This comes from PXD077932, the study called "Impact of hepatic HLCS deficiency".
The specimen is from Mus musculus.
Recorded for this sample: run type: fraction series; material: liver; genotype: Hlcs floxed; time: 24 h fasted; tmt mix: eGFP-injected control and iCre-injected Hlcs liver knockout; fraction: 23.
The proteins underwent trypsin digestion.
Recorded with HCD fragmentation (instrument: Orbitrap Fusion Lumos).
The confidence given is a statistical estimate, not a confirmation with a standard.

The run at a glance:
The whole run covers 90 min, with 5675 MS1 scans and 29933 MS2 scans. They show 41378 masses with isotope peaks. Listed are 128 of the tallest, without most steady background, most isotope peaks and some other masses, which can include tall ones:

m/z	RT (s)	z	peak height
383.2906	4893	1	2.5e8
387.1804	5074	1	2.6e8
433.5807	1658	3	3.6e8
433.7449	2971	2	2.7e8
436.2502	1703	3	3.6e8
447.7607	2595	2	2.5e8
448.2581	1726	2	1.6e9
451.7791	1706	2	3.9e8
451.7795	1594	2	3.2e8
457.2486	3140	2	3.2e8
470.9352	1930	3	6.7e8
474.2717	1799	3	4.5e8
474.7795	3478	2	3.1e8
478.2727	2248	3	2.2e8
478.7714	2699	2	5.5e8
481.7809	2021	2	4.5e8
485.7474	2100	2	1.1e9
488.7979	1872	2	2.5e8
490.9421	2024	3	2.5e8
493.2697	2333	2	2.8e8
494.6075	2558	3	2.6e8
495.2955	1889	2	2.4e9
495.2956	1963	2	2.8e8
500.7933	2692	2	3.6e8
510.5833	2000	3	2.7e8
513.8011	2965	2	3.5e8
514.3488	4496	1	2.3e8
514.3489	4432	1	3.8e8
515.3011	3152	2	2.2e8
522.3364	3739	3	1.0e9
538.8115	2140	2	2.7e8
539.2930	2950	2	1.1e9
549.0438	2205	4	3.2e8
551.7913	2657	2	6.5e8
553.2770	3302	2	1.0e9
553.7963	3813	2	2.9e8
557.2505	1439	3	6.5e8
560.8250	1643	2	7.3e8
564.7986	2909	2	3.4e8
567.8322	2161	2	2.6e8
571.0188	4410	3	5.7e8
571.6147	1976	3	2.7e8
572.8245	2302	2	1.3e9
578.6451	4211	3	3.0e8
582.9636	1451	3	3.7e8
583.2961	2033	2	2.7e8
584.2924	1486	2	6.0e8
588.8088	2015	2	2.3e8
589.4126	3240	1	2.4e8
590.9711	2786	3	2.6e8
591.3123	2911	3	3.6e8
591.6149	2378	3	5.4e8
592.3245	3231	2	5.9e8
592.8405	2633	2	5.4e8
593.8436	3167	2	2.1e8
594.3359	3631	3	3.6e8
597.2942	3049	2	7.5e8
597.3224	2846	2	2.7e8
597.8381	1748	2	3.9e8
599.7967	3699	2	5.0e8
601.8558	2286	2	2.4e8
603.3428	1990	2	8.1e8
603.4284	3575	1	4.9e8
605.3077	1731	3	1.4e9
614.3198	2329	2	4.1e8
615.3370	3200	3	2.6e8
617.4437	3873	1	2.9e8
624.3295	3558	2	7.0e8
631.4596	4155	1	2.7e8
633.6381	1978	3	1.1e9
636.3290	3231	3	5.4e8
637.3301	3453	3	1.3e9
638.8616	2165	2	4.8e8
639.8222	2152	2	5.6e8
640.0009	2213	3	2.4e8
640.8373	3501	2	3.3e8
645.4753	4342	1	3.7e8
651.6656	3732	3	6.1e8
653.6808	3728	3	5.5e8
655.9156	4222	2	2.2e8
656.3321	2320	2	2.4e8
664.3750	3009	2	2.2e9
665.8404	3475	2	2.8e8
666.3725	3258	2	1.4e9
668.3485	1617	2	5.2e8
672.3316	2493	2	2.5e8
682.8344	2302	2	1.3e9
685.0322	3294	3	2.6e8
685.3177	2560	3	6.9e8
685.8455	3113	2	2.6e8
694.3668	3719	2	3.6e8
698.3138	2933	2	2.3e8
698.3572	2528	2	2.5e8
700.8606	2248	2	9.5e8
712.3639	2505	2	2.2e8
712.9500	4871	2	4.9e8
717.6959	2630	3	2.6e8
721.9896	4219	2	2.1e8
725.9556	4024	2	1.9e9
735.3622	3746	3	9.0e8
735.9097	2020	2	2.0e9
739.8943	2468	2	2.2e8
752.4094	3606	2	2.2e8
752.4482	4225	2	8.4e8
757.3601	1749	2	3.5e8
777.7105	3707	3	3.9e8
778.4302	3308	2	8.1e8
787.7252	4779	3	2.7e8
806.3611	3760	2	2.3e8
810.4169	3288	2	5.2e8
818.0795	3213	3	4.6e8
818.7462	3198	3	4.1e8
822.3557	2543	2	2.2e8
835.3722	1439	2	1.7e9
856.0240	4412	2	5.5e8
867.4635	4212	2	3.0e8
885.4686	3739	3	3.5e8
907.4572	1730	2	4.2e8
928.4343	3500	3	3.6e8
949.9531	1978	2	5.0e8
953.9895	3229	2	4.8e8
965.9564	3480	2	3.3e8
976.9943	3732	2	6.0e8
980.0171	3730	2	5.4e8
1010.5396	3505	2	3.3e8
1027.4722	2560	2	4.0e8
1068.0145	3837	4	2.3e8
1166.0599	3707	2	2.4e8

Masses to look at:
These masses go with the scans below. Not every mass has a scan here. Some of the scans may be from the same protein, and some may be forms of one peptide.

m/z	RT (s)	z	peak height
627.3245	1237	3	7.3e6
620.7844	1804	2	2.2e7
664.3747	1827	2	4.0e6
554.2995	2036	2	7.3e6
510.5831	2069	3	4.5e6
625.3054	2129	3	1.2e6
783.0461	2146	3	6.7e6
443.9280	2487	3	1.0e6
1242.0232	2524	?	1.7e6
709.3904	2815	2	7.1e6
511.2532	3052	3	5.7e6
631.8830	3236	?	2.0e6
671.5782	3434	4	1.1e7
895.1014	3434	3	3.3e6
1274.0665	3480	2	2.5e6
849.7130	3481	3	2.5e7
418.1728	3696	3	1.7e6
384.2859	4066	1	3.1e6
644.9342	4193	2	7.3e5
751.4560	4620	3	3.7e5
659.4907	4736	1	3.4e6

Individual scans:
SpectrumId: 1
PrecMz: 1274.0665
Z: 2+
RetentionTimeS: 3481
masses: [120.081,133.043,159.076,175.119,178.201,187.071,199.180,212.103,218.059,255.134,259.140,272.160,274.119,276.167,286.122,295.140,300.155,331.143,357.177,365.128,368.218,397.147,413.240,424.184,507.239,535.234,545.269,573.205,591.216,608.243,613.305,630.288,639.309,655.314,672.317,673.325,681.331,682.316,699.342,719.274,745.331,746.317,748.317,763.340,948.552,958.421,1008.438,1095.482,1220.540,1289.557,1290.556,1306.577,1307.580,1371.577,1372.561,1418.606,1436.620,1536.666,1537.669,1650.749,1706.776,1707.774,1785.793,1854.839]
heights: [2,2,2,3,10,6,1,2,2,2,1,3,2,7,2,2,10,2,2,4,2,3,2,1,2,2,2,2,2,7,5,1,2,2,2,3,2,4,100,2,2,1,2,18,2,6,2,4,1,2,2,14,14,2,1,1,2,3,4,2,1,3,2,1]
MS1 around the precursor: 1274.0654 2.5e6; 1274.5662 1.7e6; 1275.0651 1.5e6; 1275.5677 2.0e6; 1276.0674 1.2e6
Top hit: GELLGC(+57.02)FGLTEPNHGSDPGGM(+15.99)ETR
Match probability: 0.50
Could also be: GELLGC(+57.02)FGLTEPNHGSDP(+15.99)GGMETR (0.35)
Annotation, taking the likeliest candidate: Imm-F (120.081); Imm-C(cam) (133.043); a2 (159.076); y1 (175.119); b2 (187.071); y2-NH3 (259.140); a3 (272.160); y2 (276.167); b3 (300.155); b4 (413.240); y5-CH4SO (545.269); b6 (630.288); y7-CH4SO (699.342); y7-H2O (745.331); y7-NH3 (746.317); y7 (763.340); y10-CH4SO (958.421); y11-CH4SO (1095.482); y13-CH4SO (1306.577); y13-CH4SO 13C (1307.580); y15-CH4SO (1536.666); y15-CH4SO 13C (1537.669); y17-CH4SO (1706.776)

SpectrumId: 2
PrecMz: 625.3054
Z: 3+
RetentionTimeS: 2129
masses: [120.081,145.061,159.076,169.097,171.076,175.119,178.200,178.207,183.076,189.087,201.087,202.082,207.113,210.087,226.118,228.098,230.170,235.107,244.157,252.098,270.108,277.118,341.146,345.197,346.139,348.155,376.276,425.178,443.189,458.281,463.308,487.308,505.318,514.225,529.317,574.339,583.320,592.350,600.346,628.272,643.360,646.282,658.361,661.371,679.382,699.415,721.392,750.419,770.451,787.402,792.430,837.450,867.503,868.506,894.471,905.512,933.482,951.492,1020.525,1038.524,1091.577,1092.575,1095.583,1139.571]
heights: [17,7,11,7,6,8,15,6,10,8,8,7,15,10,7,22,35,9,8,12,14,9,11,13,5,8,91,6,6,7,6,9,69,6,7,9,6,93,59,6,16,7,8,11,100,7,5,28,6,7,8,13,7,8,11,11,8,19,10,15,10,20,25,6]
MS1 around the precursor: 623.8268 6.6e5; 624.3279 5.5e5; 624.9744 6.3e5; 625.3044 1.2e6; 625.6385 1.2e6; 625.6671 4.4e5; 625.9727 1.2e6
Top hit: GTSFEAAATSGGSASSEK(+229.16)
Match probability: 0.99
Annotation: Imm-F (120.081); int SG (145.061); b2 (159.076); int TS-H2O (171.076); int EA-H2O (183.076); int TS (189.087); int EA (201.087); int SGG (202.082); int SF-CO (207.113); b3-H2O (228.098); intact tag (230.170); int SF (235.107); y2-H2O^2 (244.157); int FE (277.118); int FEA (348.155); y1 (376.276); y2-H2O (487.308); y2 (505.318); y3-H2O (574.339); y3 (592.350); b7-H2O (646.282); y4-H2O (661.371); y4 (679.382); y5 (750.419); y6 (837.450); y7 (894.471); y8-H2O (933.482); y8 (951.492); y9 (1038.524); y10 (1139.571)

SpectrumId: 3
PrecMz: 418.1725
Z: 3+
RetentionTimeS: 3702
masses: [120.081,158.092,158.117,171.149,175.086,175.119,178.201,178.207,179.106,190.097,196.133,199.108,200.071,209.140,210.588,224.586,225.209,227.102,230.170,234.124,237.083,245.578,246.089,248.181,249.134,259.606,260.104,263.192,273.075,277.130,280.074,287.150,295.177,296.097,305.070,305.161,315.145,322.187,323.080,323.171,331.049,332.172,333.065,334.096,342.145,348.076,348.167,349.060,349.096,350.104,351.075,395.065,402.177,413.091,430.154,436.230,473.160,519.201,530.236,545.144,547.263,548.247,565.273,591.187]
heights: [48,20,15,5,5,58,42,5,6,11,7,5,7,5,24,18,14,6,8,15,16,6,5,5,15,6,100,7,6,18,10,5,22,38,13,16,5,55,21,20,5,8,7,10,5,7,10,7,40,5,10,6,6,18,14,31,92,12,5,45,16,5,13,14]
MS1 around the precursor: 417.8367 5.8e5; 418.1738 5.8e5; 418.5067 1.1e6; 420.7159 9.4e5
Top hit: no confident match

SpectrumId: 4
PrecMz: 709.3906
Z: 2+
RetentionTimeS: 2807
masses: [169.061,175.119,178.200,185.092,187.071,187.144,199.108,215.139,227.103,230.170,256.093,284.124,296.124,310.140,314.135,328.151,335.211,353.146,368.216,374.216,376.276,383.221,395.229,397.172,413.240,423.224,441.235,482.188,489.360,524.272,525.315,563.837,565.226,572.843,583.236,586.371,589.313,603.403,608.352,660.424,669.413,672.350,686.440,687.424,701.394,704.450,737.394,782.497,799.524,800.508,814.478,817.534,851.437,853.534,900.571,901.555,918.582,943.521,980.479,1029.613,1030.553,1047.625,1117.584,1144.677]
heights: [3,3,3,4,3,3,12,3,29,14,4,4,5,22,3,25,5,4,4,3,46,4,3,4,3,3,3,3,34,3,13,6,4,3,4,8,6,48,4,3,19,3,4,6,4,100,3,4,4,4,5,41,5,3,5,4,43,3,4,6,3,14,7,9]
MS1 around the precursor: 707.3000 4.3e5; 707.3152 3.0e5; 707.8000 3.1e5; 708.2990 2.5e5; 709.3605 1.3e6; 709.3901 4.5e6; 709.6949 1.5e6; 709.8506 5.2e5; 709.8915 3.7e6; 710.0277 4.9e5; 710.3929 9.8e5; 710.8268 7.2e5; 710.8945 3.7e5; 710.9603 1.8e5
Top hit: EGSPETLTNLK(+229.16)
Match probability: 0.99
Annotation: b2-H2O (169.061); int SP (185.092); b2 (187.071); int TL-CO (187.144); int PE-CO (199.108); int TL (215.139); int PE (227.103); intact tag (230.170); b3-H2O (256.093); int SPE-H2O (296.124); int PET-H2O (310.140); int SPE (314.135); int PET (328.151); b4-H2O (353.146); y1 (376.276); int PETL (441.235); b5-H2O (482.188); y2 (489.360); y8-H2O^2 (563.837); y8^2 (572.843); b6-H2O (583.236); y3-NH3 (586.371); y3 (603.403); y4-H2O (686.440); y4-NH3 (687.424); y4 (704.450); y5-H2O (799.524); y5-NH3 (800.508); y5 (817.534); y6-H2O (900.571); y6-NH3 (901.555); y6 (918.582); y7-H2O (1029.613); y7 (1047.625); y8 (1144.677)

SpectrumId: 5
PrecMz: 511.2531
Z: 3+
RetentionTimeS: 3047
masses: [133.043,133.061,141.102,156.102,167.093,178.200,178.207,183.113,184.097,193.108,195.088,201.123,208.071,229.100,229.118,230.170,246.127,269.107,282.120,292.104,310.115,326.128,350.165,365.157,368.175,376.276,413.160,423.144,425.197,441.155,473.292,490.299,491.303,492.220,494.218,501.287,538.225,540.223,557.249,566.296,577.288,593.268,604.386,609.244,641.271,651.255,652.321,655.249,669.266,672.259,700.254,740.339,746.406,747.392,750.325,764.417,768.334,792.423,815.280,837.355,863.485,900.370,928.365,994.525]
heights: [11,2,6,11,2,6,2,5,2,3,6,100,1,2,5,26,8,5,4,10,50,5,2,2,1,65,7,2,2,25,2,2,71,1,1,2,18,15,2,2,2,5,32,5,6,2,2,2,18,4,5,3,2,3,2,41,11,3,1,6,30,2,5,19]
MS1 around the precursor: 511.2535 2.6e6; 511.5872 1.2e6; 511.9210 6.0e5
Top hit: DIDGHMVC(+57.02)LDK(+229.16)
Match probability: 0.99
Annotation: Imm-C(cam) (133.043); int GH-CO (167.093); int GH (195.088); a2 (201.123); b2 (229.118); intact tag (230.170); int HM (269.107); int DGH (310.115); int GHM (326.128); int HMV (368.175); y1 (376.276); int GHMV (425.197); int DGHM (441.155); y2-H2O (473.292); y2 (491.303); b5 (538.225); y7^2 (566.296); y3 (604.386); a6 (641.271); b6-H2O (651.255); y9^2 (652.321); b6 (669.266); a7 (740.339); y4-H2O (746.406); y4-NH3 (747.392); b7-H2O (750.325); y4 (764.417); b7 (768.334); y5 (863.485); a8 (900.370); b8 (928.365); y6 (994.525)

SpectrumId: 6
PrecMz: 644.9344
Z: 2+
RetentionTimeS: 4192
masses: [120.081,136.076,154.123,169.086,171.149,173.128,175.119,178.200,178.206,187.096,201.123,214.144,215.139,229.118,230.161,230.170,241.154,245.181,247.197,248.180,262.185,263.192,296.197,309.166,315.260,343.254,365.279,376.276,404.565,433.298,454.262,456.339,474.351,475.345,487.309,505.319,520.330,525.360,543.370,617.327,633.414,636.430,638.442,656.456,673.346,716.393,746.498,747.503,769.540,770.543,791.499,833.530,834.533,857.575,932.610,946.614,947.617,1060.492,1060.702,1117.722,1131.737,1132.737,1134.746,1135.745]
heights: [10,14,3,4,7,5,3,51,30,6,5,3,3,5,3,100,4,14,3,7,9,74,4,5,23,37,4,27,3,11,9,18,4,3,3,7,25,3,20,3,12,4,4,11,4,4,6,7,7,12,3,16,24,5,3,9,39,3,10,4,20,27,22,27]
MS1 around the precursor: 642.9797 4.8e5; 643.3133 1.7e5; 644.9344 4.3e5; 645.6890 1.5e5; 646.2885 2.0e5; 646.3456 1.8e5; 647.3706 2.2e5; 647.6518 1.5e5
Top hit: (+229.16)-IISLLSGK(+229.16)
Match probability: 0.99
Annotation: intact tag (230.170); a1 (315.260); b1 (343.254); y1 (376.276); y2 (433.298); b2 (456.339); y3 (520.330); b3-H2O (525.360); b3 (543.370); y4 (633.414); b4-H2O (638.442); b4 (656.456); y5 (746.498); b5 (769.540); y6 (833.530); y7 (946.614)

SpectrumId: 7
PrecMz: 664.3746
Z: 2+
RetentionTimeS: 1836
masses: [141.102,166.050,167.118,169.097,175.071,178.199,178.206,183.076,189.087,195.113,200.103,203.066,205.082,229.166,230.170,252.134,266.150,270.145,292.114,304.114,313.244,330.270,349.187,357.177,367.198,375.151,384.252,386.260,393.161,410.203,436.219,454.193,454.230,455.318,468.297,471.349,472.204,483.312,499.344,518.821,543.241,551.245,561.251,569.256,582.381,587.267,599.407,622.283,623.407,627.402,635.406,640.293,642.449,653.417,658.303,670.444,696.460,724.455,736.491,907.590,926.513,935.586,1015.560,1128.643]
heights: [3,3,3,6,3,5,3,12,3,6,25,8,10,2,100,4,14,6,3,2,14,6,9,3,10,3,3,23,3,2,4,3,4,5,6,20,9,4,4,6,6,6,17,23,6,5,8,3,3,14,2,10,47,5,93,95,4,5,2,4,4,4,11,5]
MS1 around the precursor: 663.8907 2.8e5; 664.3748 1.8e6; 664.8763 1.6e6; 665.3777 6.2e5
Top hit: AQLK(+229.16)PPATSDA
Match probability: 0.99
Annotation: int PA-CO (141.102); int PP-CO (167.118); int PA (169.097); int SD-CO (175.071); b2-NH3 (183.076); int TS (189.087); int PP (195.113); b2 (200.103); int SD (203.066); y2 (205.082); intact tag (230.170); int PAT-H2O (252.134); int PPA (266.150); int PAT (270.145); y3 (292.114); int TSD (304.114); int PATS (357.177); int PPAT (367.198); y4-H2O (375.151); b5^2 (384.252); y4 (393.161); int PPATS (454.230); int K(+229.16)P (455.318); b7^2 (468.297); int LK(+229.16) (471.349); int PATSD (472.204); b8^2 (518.821); y6-H2O (543.241); y6 (561.251); int PPATSD (569.256); int QLK(+229.16) (599.407); int K(+229.16)PPA (623.407); y7-H2O (640.293); a4 (642.449); b4-NH3 (653.417); y7 (658.303); b4 (670.444); int QLK(+229.16)P (696.460); a7 (907.590); b7 (935.586); y8 (1015.560); y9 (1128.643)

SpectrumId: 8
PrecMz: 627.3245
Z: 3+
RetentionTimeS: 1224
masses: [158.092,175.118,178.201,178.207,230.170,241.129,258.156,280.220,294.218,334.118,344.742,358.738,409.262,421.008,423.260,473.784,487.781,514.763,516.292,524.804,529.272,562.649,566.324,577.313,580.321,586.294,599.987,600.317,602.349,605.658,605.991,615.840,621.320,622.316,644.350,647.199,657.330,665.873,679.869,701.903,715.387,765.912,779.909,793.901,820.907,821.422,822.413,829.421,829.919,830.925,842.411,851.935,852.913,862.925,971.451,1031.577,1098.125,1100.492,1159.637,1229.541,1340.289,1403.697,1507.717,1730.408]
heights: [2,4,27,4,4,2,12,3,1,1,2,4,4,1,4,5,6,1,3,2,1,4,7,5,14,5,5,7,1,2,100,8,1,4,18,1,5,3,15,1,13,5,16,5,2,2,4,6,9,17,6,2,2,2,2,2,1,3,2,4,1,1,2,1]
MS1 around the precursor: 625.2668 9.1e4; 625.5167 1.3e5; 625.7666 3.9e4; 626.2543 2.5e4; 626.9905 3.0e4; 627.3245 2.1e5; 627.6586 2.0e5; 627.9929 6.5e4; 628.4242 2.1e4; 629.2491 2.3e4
Top hit: (+229.16)-K(+229.16)EEEGQAGAAEM(+15.99)R
Match probability: 0.99
Annotation: y1-NH3 (158.092); y1 (175.118); intact tag (230.170); y2-CH4SO (258.156); b1^2 (294.218); b2^2 (358.738); b3^2 (423.260); b4^2 (487.781); b5^2 (516.292); y5-CH4SO (529.272); b6^2 (580.321); y6-CH4SO (586.294); precursor-CH4SO^3 (605.991); b7^2 (615.840); precursor-H2O^3 (621.320); b8^2 (644.350); y7-CH4SO (657.330); b9^2 (679.869); b10^2 (715.387); b11^2 (779.909); y9-CH4SO (842.411); y10-CH4SO (971.451); b5 (1031.577); y11-CH4SO (1100.492); b6 (1159.637); y12-CH4SO (1229.541)

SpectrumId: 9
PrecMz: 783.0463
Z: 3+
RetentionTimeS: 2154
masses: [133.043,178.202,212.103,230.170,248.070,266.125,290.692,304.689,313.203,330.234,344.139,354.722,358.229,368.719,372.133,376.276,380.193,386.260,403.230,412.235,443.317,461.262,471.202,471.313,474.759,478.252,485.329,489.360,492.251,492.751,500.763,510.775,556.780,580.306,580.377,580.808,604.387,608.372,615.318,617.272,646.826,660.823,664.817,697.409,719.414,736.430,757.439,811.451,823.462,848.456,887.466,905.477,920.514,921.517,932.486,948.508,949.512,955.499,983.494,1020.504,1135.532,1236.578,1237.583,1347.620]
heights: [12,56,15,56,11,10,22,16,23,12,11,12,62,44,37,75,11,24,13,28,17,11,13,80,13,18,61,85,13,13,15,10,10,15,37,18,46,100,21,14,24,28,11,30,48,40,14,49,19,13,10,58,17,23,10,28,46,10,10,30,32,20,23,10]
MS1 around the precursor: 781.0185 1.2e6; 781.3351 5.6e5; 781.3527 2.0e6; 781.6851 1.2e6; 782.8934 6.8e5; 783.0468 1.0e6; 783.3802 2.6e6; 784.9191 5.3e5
Top hit: (+229.16)-QLHQSC(+57.02)QTDDGEDDLK(+229.16)
Match probability: 0.99
Annotation: Imm-C(cam) (133.043); intact tag (230.170); int SC(+57.02) (248.070); int HQ (266.125); b3^2 (304.689); a1 (330.234); b1 (358.229); b4^2 (368.719); y1 (376.276); b5-H2O^2 (403.230); b5^2 (412.235); a2 (443.317); b2 (471.313); y2 (489.360); b6^2 (492.251); b6^2 13C (492.751); a3 (580.377); y3 (604.387); b3 (608.372); y4 (719.414); b4 (736.430); b5 (823.462); y5 (848.456); y6-H2O (887.466); y6 (905.477); a6 (955.499); b6 (983.494); y7 (1020.504); y8 (1135.532); y9 (1236.578); y9 13C (1237.583); y10-NH3 (1347.620)

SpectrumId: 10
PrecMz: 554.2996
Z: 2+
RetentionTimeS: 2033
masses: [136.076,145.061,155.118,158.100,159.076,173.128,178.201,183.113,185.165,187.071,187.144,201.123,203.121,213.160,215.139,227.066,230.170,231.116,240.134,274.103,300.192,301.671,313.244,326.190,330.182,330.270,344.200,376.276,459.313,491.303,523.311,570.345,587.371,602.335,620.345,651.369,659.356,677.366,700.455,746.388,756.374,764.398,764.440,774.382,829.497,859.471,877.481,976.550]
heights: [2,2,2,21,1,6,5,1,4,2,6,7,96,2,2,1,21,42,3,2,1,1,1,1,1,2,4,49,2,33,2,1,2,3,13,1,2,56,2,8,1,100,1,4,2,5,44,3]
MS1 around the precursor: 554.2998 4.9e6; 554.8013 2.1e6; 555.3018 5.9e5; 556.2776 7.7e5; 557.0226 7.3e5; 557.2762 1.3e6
Top hit: MVLSGEDK(+229.16)
Match probability: 0.99
Annotation: int SG (145.061); int GE-CO (159.076); int LS-CO (173.128); int LS-H2O (183.113); int VL-CO (185.165); int GE (187.071); int LS (201.123); a2 (203.121); int VL (213.160); intact tag (230.170); b2 (231.116); int SGE (274.103); int VLS (300.192); b3-H2O (326.190); y4-H2O^2 (330.182); b3 (344.200); y1 (376.276); y2 (491.303); y3-H2O (602.335); y3 (620.345); y4-H2O (659.356); y4 (677.366); y5-H2O (746.388); y5 (764.398); y6-H2O (859.471); y6 (877.481); y7 (976.550)

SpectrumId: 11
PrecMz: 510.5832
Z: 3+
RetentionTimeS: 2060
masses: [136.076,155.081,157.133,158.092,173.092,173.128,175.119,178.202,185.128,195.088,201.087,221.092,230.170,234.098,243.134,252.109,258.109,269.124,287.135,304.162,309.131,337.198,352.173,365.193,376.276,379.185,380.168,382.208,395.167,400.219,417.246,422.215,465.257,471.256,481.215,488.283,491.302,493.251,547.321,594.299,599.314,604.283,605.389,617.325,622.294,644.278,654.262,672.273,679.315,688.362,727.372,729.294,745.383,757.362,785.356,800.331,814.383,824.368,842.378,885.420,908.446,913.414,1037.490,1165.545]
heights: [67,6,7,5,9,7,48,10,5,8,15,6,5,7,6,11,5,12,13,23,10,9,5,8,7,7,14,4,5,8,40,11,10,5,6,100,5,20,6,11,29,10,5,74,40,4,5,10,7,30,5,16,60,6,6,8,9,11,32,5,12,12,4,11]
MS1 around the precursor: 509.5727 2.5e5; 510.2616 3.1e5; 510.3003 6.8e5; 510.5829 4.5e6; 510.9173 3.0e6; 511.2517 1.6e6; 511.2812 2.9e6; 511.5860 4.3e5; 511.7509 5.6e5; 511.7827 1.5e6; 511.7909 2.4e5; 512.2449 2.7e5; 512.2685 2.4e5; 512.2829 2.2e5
Top hit: IGGHGAEYGAEALER
Match probability: 0.99
Annotation: Imm-Y (136.076); int AL-CO (157.133); y1-NH3 (158.092); int AE-CO (173.092); y1 (175.119); int AL (185.128); int GH (195.088); int AE (201.087); int YG (221.092); int LE (243.134); int GGH (252.109); int GAE (258.109); y2-NH3 (287.135); y2 (304.162); int GGHG (309.131); a4 (337.198); b4 (365.193); int HGAE (395.167); y3-NH3 (400.219); y3 (417.246); b5 (422.215); a6 (465.257); y4-NH3 (471.256); y4 (488.283); b6 (493.251); a7 (594.299); y5-H2O (599.314); b7-H2O (604.283); y5 (617.325); b7 (622.294); y6 (688.362); y7-H2O (727.372); y7 (745.383); a8 (757.362); b8 (785.356); a9 (814.383); b9-H2O (824.368); b9 (842.378); a10 (885.420); y8 (908.446); b10 (913.414); y9 (1037.490); y11 (1165.545)

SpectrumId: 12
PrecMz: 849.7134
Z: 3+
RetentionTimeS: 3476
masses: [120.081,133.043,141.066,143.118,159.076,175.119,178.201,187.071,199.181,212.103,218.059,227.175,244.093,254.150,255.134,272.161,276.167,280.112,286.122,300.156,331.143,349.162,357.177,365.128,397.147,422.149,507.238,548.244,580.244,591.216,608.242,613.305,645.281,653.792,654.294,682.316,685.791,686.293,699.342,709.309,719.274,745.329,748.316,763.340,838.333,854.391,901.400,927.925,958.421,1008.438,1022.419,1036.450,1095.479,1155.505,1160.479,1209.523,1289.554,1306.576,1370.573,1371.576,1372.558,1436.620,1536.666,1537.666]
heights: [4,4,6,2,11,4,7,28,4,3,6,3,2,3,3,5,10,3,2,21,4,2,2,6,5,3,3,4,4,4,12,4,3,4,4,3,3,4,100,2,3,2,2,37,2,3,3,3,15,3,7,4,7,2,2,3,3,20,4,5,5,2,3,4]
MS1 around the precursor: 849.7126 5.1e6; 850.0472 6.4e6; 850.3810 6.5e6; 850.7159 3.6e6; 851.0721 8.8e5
Top hit: GELLGC(+57.02)FGLTEPNHGSDPGGM(+15.99)ETR
Match probability: 0.65
Could also be: GELLGC(+57.02)FGLTEPNHGSDP(+15.99)GGMETR (0.25)
Annotation, taking the likeliest candidate: Imm-F (120.081); Imm-C(cam) (133.043); a2 (159.076); y1 (175.119); b2 (187.071); int PGG (212.103); a3 (272.161); y2 (276.167); b3 (300.156); int LGC(+57.02) (331.143); int PNH (349.162); int GC(+57.02)F (365.128); int HGSD (397.147); int GC(+57.02)FG (422.149); y11-CH4SO^2 (548.244); y11^2 (580.244); int PNHGSD (608.242); y13-CH4SO^2 (653.792); y13-CH4SO^2 13C (654.294); y13^2 (685.791); y13^2 13C (686.293); y7-CH4SO (699.342); y7-H2O (745.329); y7 (763.340); y9-CH4SO (901.400); y10-CH4SO (958.421); y10 (1022.419); y11-CH4SO (1095.479); y12-CH4SO (1209.523); y13-CH4SO (1306.576); y13 (1370.573); y13 13C (1371.576); y15-CH4SO (1536.666); y15-CH4SO 13C (1537.666)

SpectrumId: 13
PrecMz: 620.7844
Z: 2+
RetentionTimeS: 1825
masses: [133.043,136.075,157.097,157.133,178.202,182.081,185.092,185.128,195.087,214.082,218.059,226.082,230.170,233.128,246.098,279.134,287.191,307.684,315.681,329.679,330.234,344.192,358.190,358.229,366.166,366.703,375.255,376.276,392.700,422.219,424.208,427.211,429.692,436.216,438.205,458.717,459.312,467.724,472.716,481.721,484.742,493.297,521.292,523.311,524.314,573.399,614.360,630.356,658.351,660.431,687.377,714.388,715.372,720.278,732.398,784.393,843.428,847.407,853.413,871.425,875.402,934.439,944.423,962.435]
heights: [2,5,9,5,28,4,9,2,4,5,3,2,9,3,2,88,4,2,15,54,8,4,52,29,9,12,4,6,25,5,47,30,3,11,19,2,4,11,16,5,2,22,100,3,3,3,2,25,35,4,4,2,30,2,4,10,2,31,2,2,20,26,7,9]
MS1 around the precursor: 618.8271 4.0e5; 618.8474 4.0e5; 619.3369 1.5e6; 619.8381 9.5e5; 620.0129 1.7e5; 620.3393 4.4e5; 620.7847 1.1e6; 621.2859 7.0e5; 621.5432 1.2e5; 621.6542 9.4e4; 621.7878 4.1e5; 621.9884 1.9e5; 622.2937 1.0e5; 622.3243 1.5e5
Top hit: (+229.16)-GAYHGC(+57.02)SPY
Match probability: 0.99
Annotation: Imm-C(cam) (133.043); Imm-Y (136.075); int SP-CO (157.097); y1 (182.081); int SP (185.092); int HG (195.087); int GC(+57.02) (218.059); intact tag (230.170); y2 (279.134); b1 (287.191); b4^2 (329.679); a2 (330.234); b5^2 (358.190); b2 (358.229); y3 (366.166); b6^2 (438.205); b7-H2O^2 (472.716); b7^2 (481.721); a3 (493.297); b3 (521.292); a4 (630.356); b4 (658.351); a5 (687.377); b5 (715.372); y6 (720.278); a6 (847.407); b6 (875.402); a7 (934.439); b7-H2O (944.423); b7 (962.435)

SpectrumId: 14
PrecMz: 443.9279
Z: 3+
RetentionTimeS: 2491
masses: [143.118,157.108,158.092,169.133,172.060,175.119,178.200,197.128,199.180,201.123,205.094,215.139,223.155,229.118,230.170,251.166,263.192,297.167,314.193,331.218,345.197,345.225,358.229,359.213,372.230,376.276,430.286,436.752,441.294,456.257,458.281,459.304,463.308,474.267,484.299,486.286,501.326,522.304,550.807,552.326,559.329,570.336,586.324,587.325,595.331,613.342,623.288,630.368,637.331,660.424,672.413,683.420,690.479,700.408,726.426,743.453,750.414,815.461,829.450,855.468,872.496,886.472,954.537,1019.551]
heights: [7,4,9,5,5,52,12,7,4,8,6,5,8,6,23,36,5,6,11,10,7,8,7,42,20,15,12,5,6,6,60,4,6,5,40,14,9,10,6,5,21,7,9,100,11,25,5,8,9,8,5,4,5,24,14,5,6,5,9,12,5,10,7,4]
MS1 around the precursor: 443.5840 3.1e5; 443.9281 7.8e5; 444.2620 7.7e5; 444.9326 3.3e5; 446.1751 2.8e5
Top hit: (+229.16)-EVELEGIRR
Match probability: 0.99
Annotation: y1-H2O (157.108); y1-NH3 (158.092); y1 (175.119); int VE-CO (201.123); int VE (229.118); intact tag (230.170); y4^2 (251.166); y2-NH3 (314.193); y2 (331.218); b1 (359.213); y6^2 (372.230); a2 (430.286); y7^2 (436.752); int EGIR (456.257); b2 (458.281); y4-NH3 (484.299); y8^2 (486.286); y4 (501.326); a3 (559.329); b3 (587.325); y5-NH3 (613.342); y5 (630.368); a4 (672.413); b4 (700.408); y6-NH3 (726.426); y6 (743.453); b5 (829.450); y7-NH3 (855.468); y7 (872.496); b6 (886.472); y8-NH3 (954.537)

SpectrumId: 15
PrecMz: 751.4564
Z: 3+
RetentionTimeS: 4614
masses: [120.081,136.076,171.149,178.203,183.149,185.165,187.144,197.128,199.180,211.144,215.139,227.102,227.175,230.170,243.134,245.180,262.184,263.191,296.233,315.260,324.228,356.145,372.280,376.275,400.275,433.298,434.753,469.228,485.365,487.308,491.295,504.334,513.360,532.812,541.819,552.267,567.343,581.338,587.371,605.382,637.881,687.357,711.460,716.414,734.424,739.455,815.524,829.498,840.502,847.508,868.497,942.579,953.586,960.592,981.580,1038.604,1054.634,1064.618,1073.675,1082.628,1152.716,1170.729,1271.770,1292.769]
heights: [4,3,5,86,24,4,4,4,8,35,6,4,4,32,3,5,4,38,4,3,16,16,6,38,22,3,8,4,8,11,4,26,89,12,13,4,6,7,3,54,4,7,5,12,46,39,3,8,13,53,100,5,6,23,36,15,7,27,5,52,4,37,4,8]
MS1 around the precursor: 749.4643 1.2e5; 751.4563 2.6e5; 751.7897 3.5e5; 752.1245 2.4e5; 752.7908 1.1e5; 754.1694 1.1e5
Top hit: (+229.16)-GLLPEELTPLILETQK(+229.16)
Match probability: 0.99
Annotation: int LP-CO (183.149); int LT-CO (187.144); int LT-H2O (197.128); int LL-CO (199.180); int LP (211.144); int LT (215.139); int PE (227.102); int LL (227.175); intact tag (230.170); int EL (243.134); int LLP (324.228); int PEE (356.145); a2 (372.280); y1 (376.275); b2 (400.275); int LPEE (469.228); a3 (485.365); y2-NH3 (487.308); y2 (504.334); b3 (513.360); y3-H2O (587.371); y3 (605.382); a5 (711.460); y4-H2O (716.414); y4 (734.424); b5 (739.455); y5-H2O (829.498); a6 (840.502); y5 (847.508); b6 (868.497); y6-H2O (942.579); a7 (953.586); y6 (960.592); b7 (981.580); a8 (1054.634); b8-H2O (1064.618); y7 (1073.675); b8 (1082.628); y8-H2O (1152.716); y8 (1170.729); y9 (1271.770); b10 (1292.769)

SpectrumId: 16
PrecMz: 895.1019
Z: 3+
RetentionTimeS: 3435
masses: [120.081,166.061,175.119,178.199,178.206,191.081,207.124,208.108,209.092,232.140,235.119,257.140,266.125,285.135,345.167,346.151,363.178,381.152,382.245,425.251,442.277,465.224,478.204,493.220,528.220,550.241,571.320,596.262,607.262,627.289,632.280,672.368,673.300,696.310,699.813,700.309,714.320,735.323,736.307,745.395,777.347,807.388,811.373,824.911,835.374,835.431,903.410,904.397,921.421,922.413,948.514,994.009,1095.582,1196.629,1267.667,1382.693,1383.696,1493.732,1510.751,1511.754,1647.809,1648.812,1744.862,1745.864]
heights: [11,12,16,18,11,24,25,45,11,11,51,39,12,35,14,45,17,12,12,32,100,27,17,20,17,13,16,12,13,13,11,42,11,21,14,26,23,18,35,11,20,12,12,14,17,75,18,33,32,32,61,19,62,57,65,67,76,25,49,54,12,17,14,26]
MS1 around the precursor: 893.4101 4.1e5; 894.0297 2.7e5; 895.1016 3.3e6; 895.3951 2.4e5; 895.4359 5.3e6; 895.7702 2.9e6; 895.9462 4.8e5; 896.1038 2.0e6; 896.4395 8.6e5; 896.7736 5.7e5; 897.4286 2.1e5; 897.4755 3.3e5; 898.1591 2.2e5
Top hit: QPHFGGEVSPHQDATFLYTEPLGR
Match probability: 0.99
Annotation: Imm-F (120.081); y1 (175.119); int PH-CO (207.124); b2-H2O (208.108); b2-NH3 (209.092); y2 (232.140); int PH (235.119); int HF-CO (257.140); int HQ (266.125); int HF (285.135); b3-H2O (345.167); b3-NH3 (346.151); b3 (363.178); int HQD (381.152); y4-NH3 (425.251); y4 (442.277); int PHQD (478.204); b4-NH3 (493.220); b5-NH3 (550.241); y5 (571.320); b6-NH3 (607.262); y6 (672.368); b13-H2O^2 (699.813); b13-NH3^2 (700.309); b7-H2O (735.323); b7-NH3 (736.307); b8-NH3 (835.374); y7 (835.431); b9-H2O (921.421); b9-NH3 (922.413); y8 (948.514); y9 (1095.582); y10 (1196.629); y11 (1267.667); y12 (1382.693); y12 13C (1383.696); y13-NH3 (1493.732); y13 (1510.751); y13 13C (1511.754); y14 (1647.809); y14 13C (1648.812); y15 (1744.862); y15 13C (1745.864)

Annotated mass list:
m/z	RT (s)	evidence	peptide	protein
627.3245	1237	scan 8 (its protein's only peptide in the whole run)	(+229.16)-K(+229.16)EEEGQAGAAEM(+15.99)R	Cdk5rap3 (rests on one peptide)
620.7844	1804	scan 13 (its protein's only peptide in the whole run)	(+229.16)-GAYHGC(+57.02)SPY	Agxt2 (rests on one peptide)
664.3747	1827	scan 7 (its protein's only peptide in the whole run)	AQLK(+229.16)PPATSDA	Itga5 (rests on one peptide)
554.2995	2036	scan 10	MVLSGEDK(+229.16)	Hba (or a close relative)
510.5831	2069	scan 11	IGGHGAEYGAEALER	Hba (or a close relative)
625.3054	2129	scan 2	GTSFEAAATSGGSASSEK(+229.16)	Etfa
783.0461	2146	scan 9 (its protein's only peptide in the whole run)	(+229.16)-QLHQSC(+57.02)QTDDGEDDLK(+229.16)	Cops2 (rests on one peptide)
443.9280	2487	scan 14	(+229.16)-EVELEGIRR	Golgb1
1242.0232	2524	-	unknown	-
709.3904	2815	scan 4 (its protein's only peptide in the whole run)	EGSPETLTNLK(+229.16)	Hacd3 (rests on one peptide)
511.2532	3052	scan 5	DIDGHMVC(+57.02)LDK(+229.16)	Gpx4
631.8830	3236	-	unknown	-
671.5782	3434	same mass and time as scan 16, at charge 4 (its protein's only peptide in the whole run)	QPHFGGEVSPHQDATFLYTEPLGR	Phyhd1 (rests on one peptide)
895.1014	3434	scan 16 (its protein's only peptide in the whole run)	QPHFGGEVSPHQDATFLYTEPLGR	Phyhd1 (rests on one peptide)
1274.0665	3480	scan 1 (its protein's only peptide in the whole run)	GELLGC(+57.02)FGLTEPNHGSDPGGM(+15.99)ETR (site uncertain)	Gcdh (rests on one peptide)
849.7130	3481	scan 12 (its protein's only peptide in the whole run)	GELLGC(+57.02)FGLTEPNHGSDPGGM(+15.99)ETR (site uncertain)	Gcdh (rests on one peptide)
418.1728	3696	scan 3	unknown	-
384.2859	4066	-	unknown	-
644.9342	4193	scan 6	(+229.16)-IISLLSGK(+229.16)	Golgb1
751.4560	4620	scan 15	(+229.16)-GLLPEELTPLILETQK(+229.16)	Etfa
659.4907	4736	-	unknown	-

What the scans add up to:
- Scans 2 and 15: 2 peptides of Electron transfer flavoprotein subunit alpha, mitochondrial (Etfa, Q99LC5). These scans cover residues 86-101 and 170-187 of its 333 residues.
- Scans 6 and 14: 2 peptides of Golgb1 protein (Golgb1, B2RWW2). These scans cover residues 1064-1072 and 2372-2379 of its 3238 residues.
- Scans 10 and 11: 2 peptides of Hemoglobin subunit alpha (Hba, P01942). These scans cover residues 1-8 and 18-32 of its 142 residues.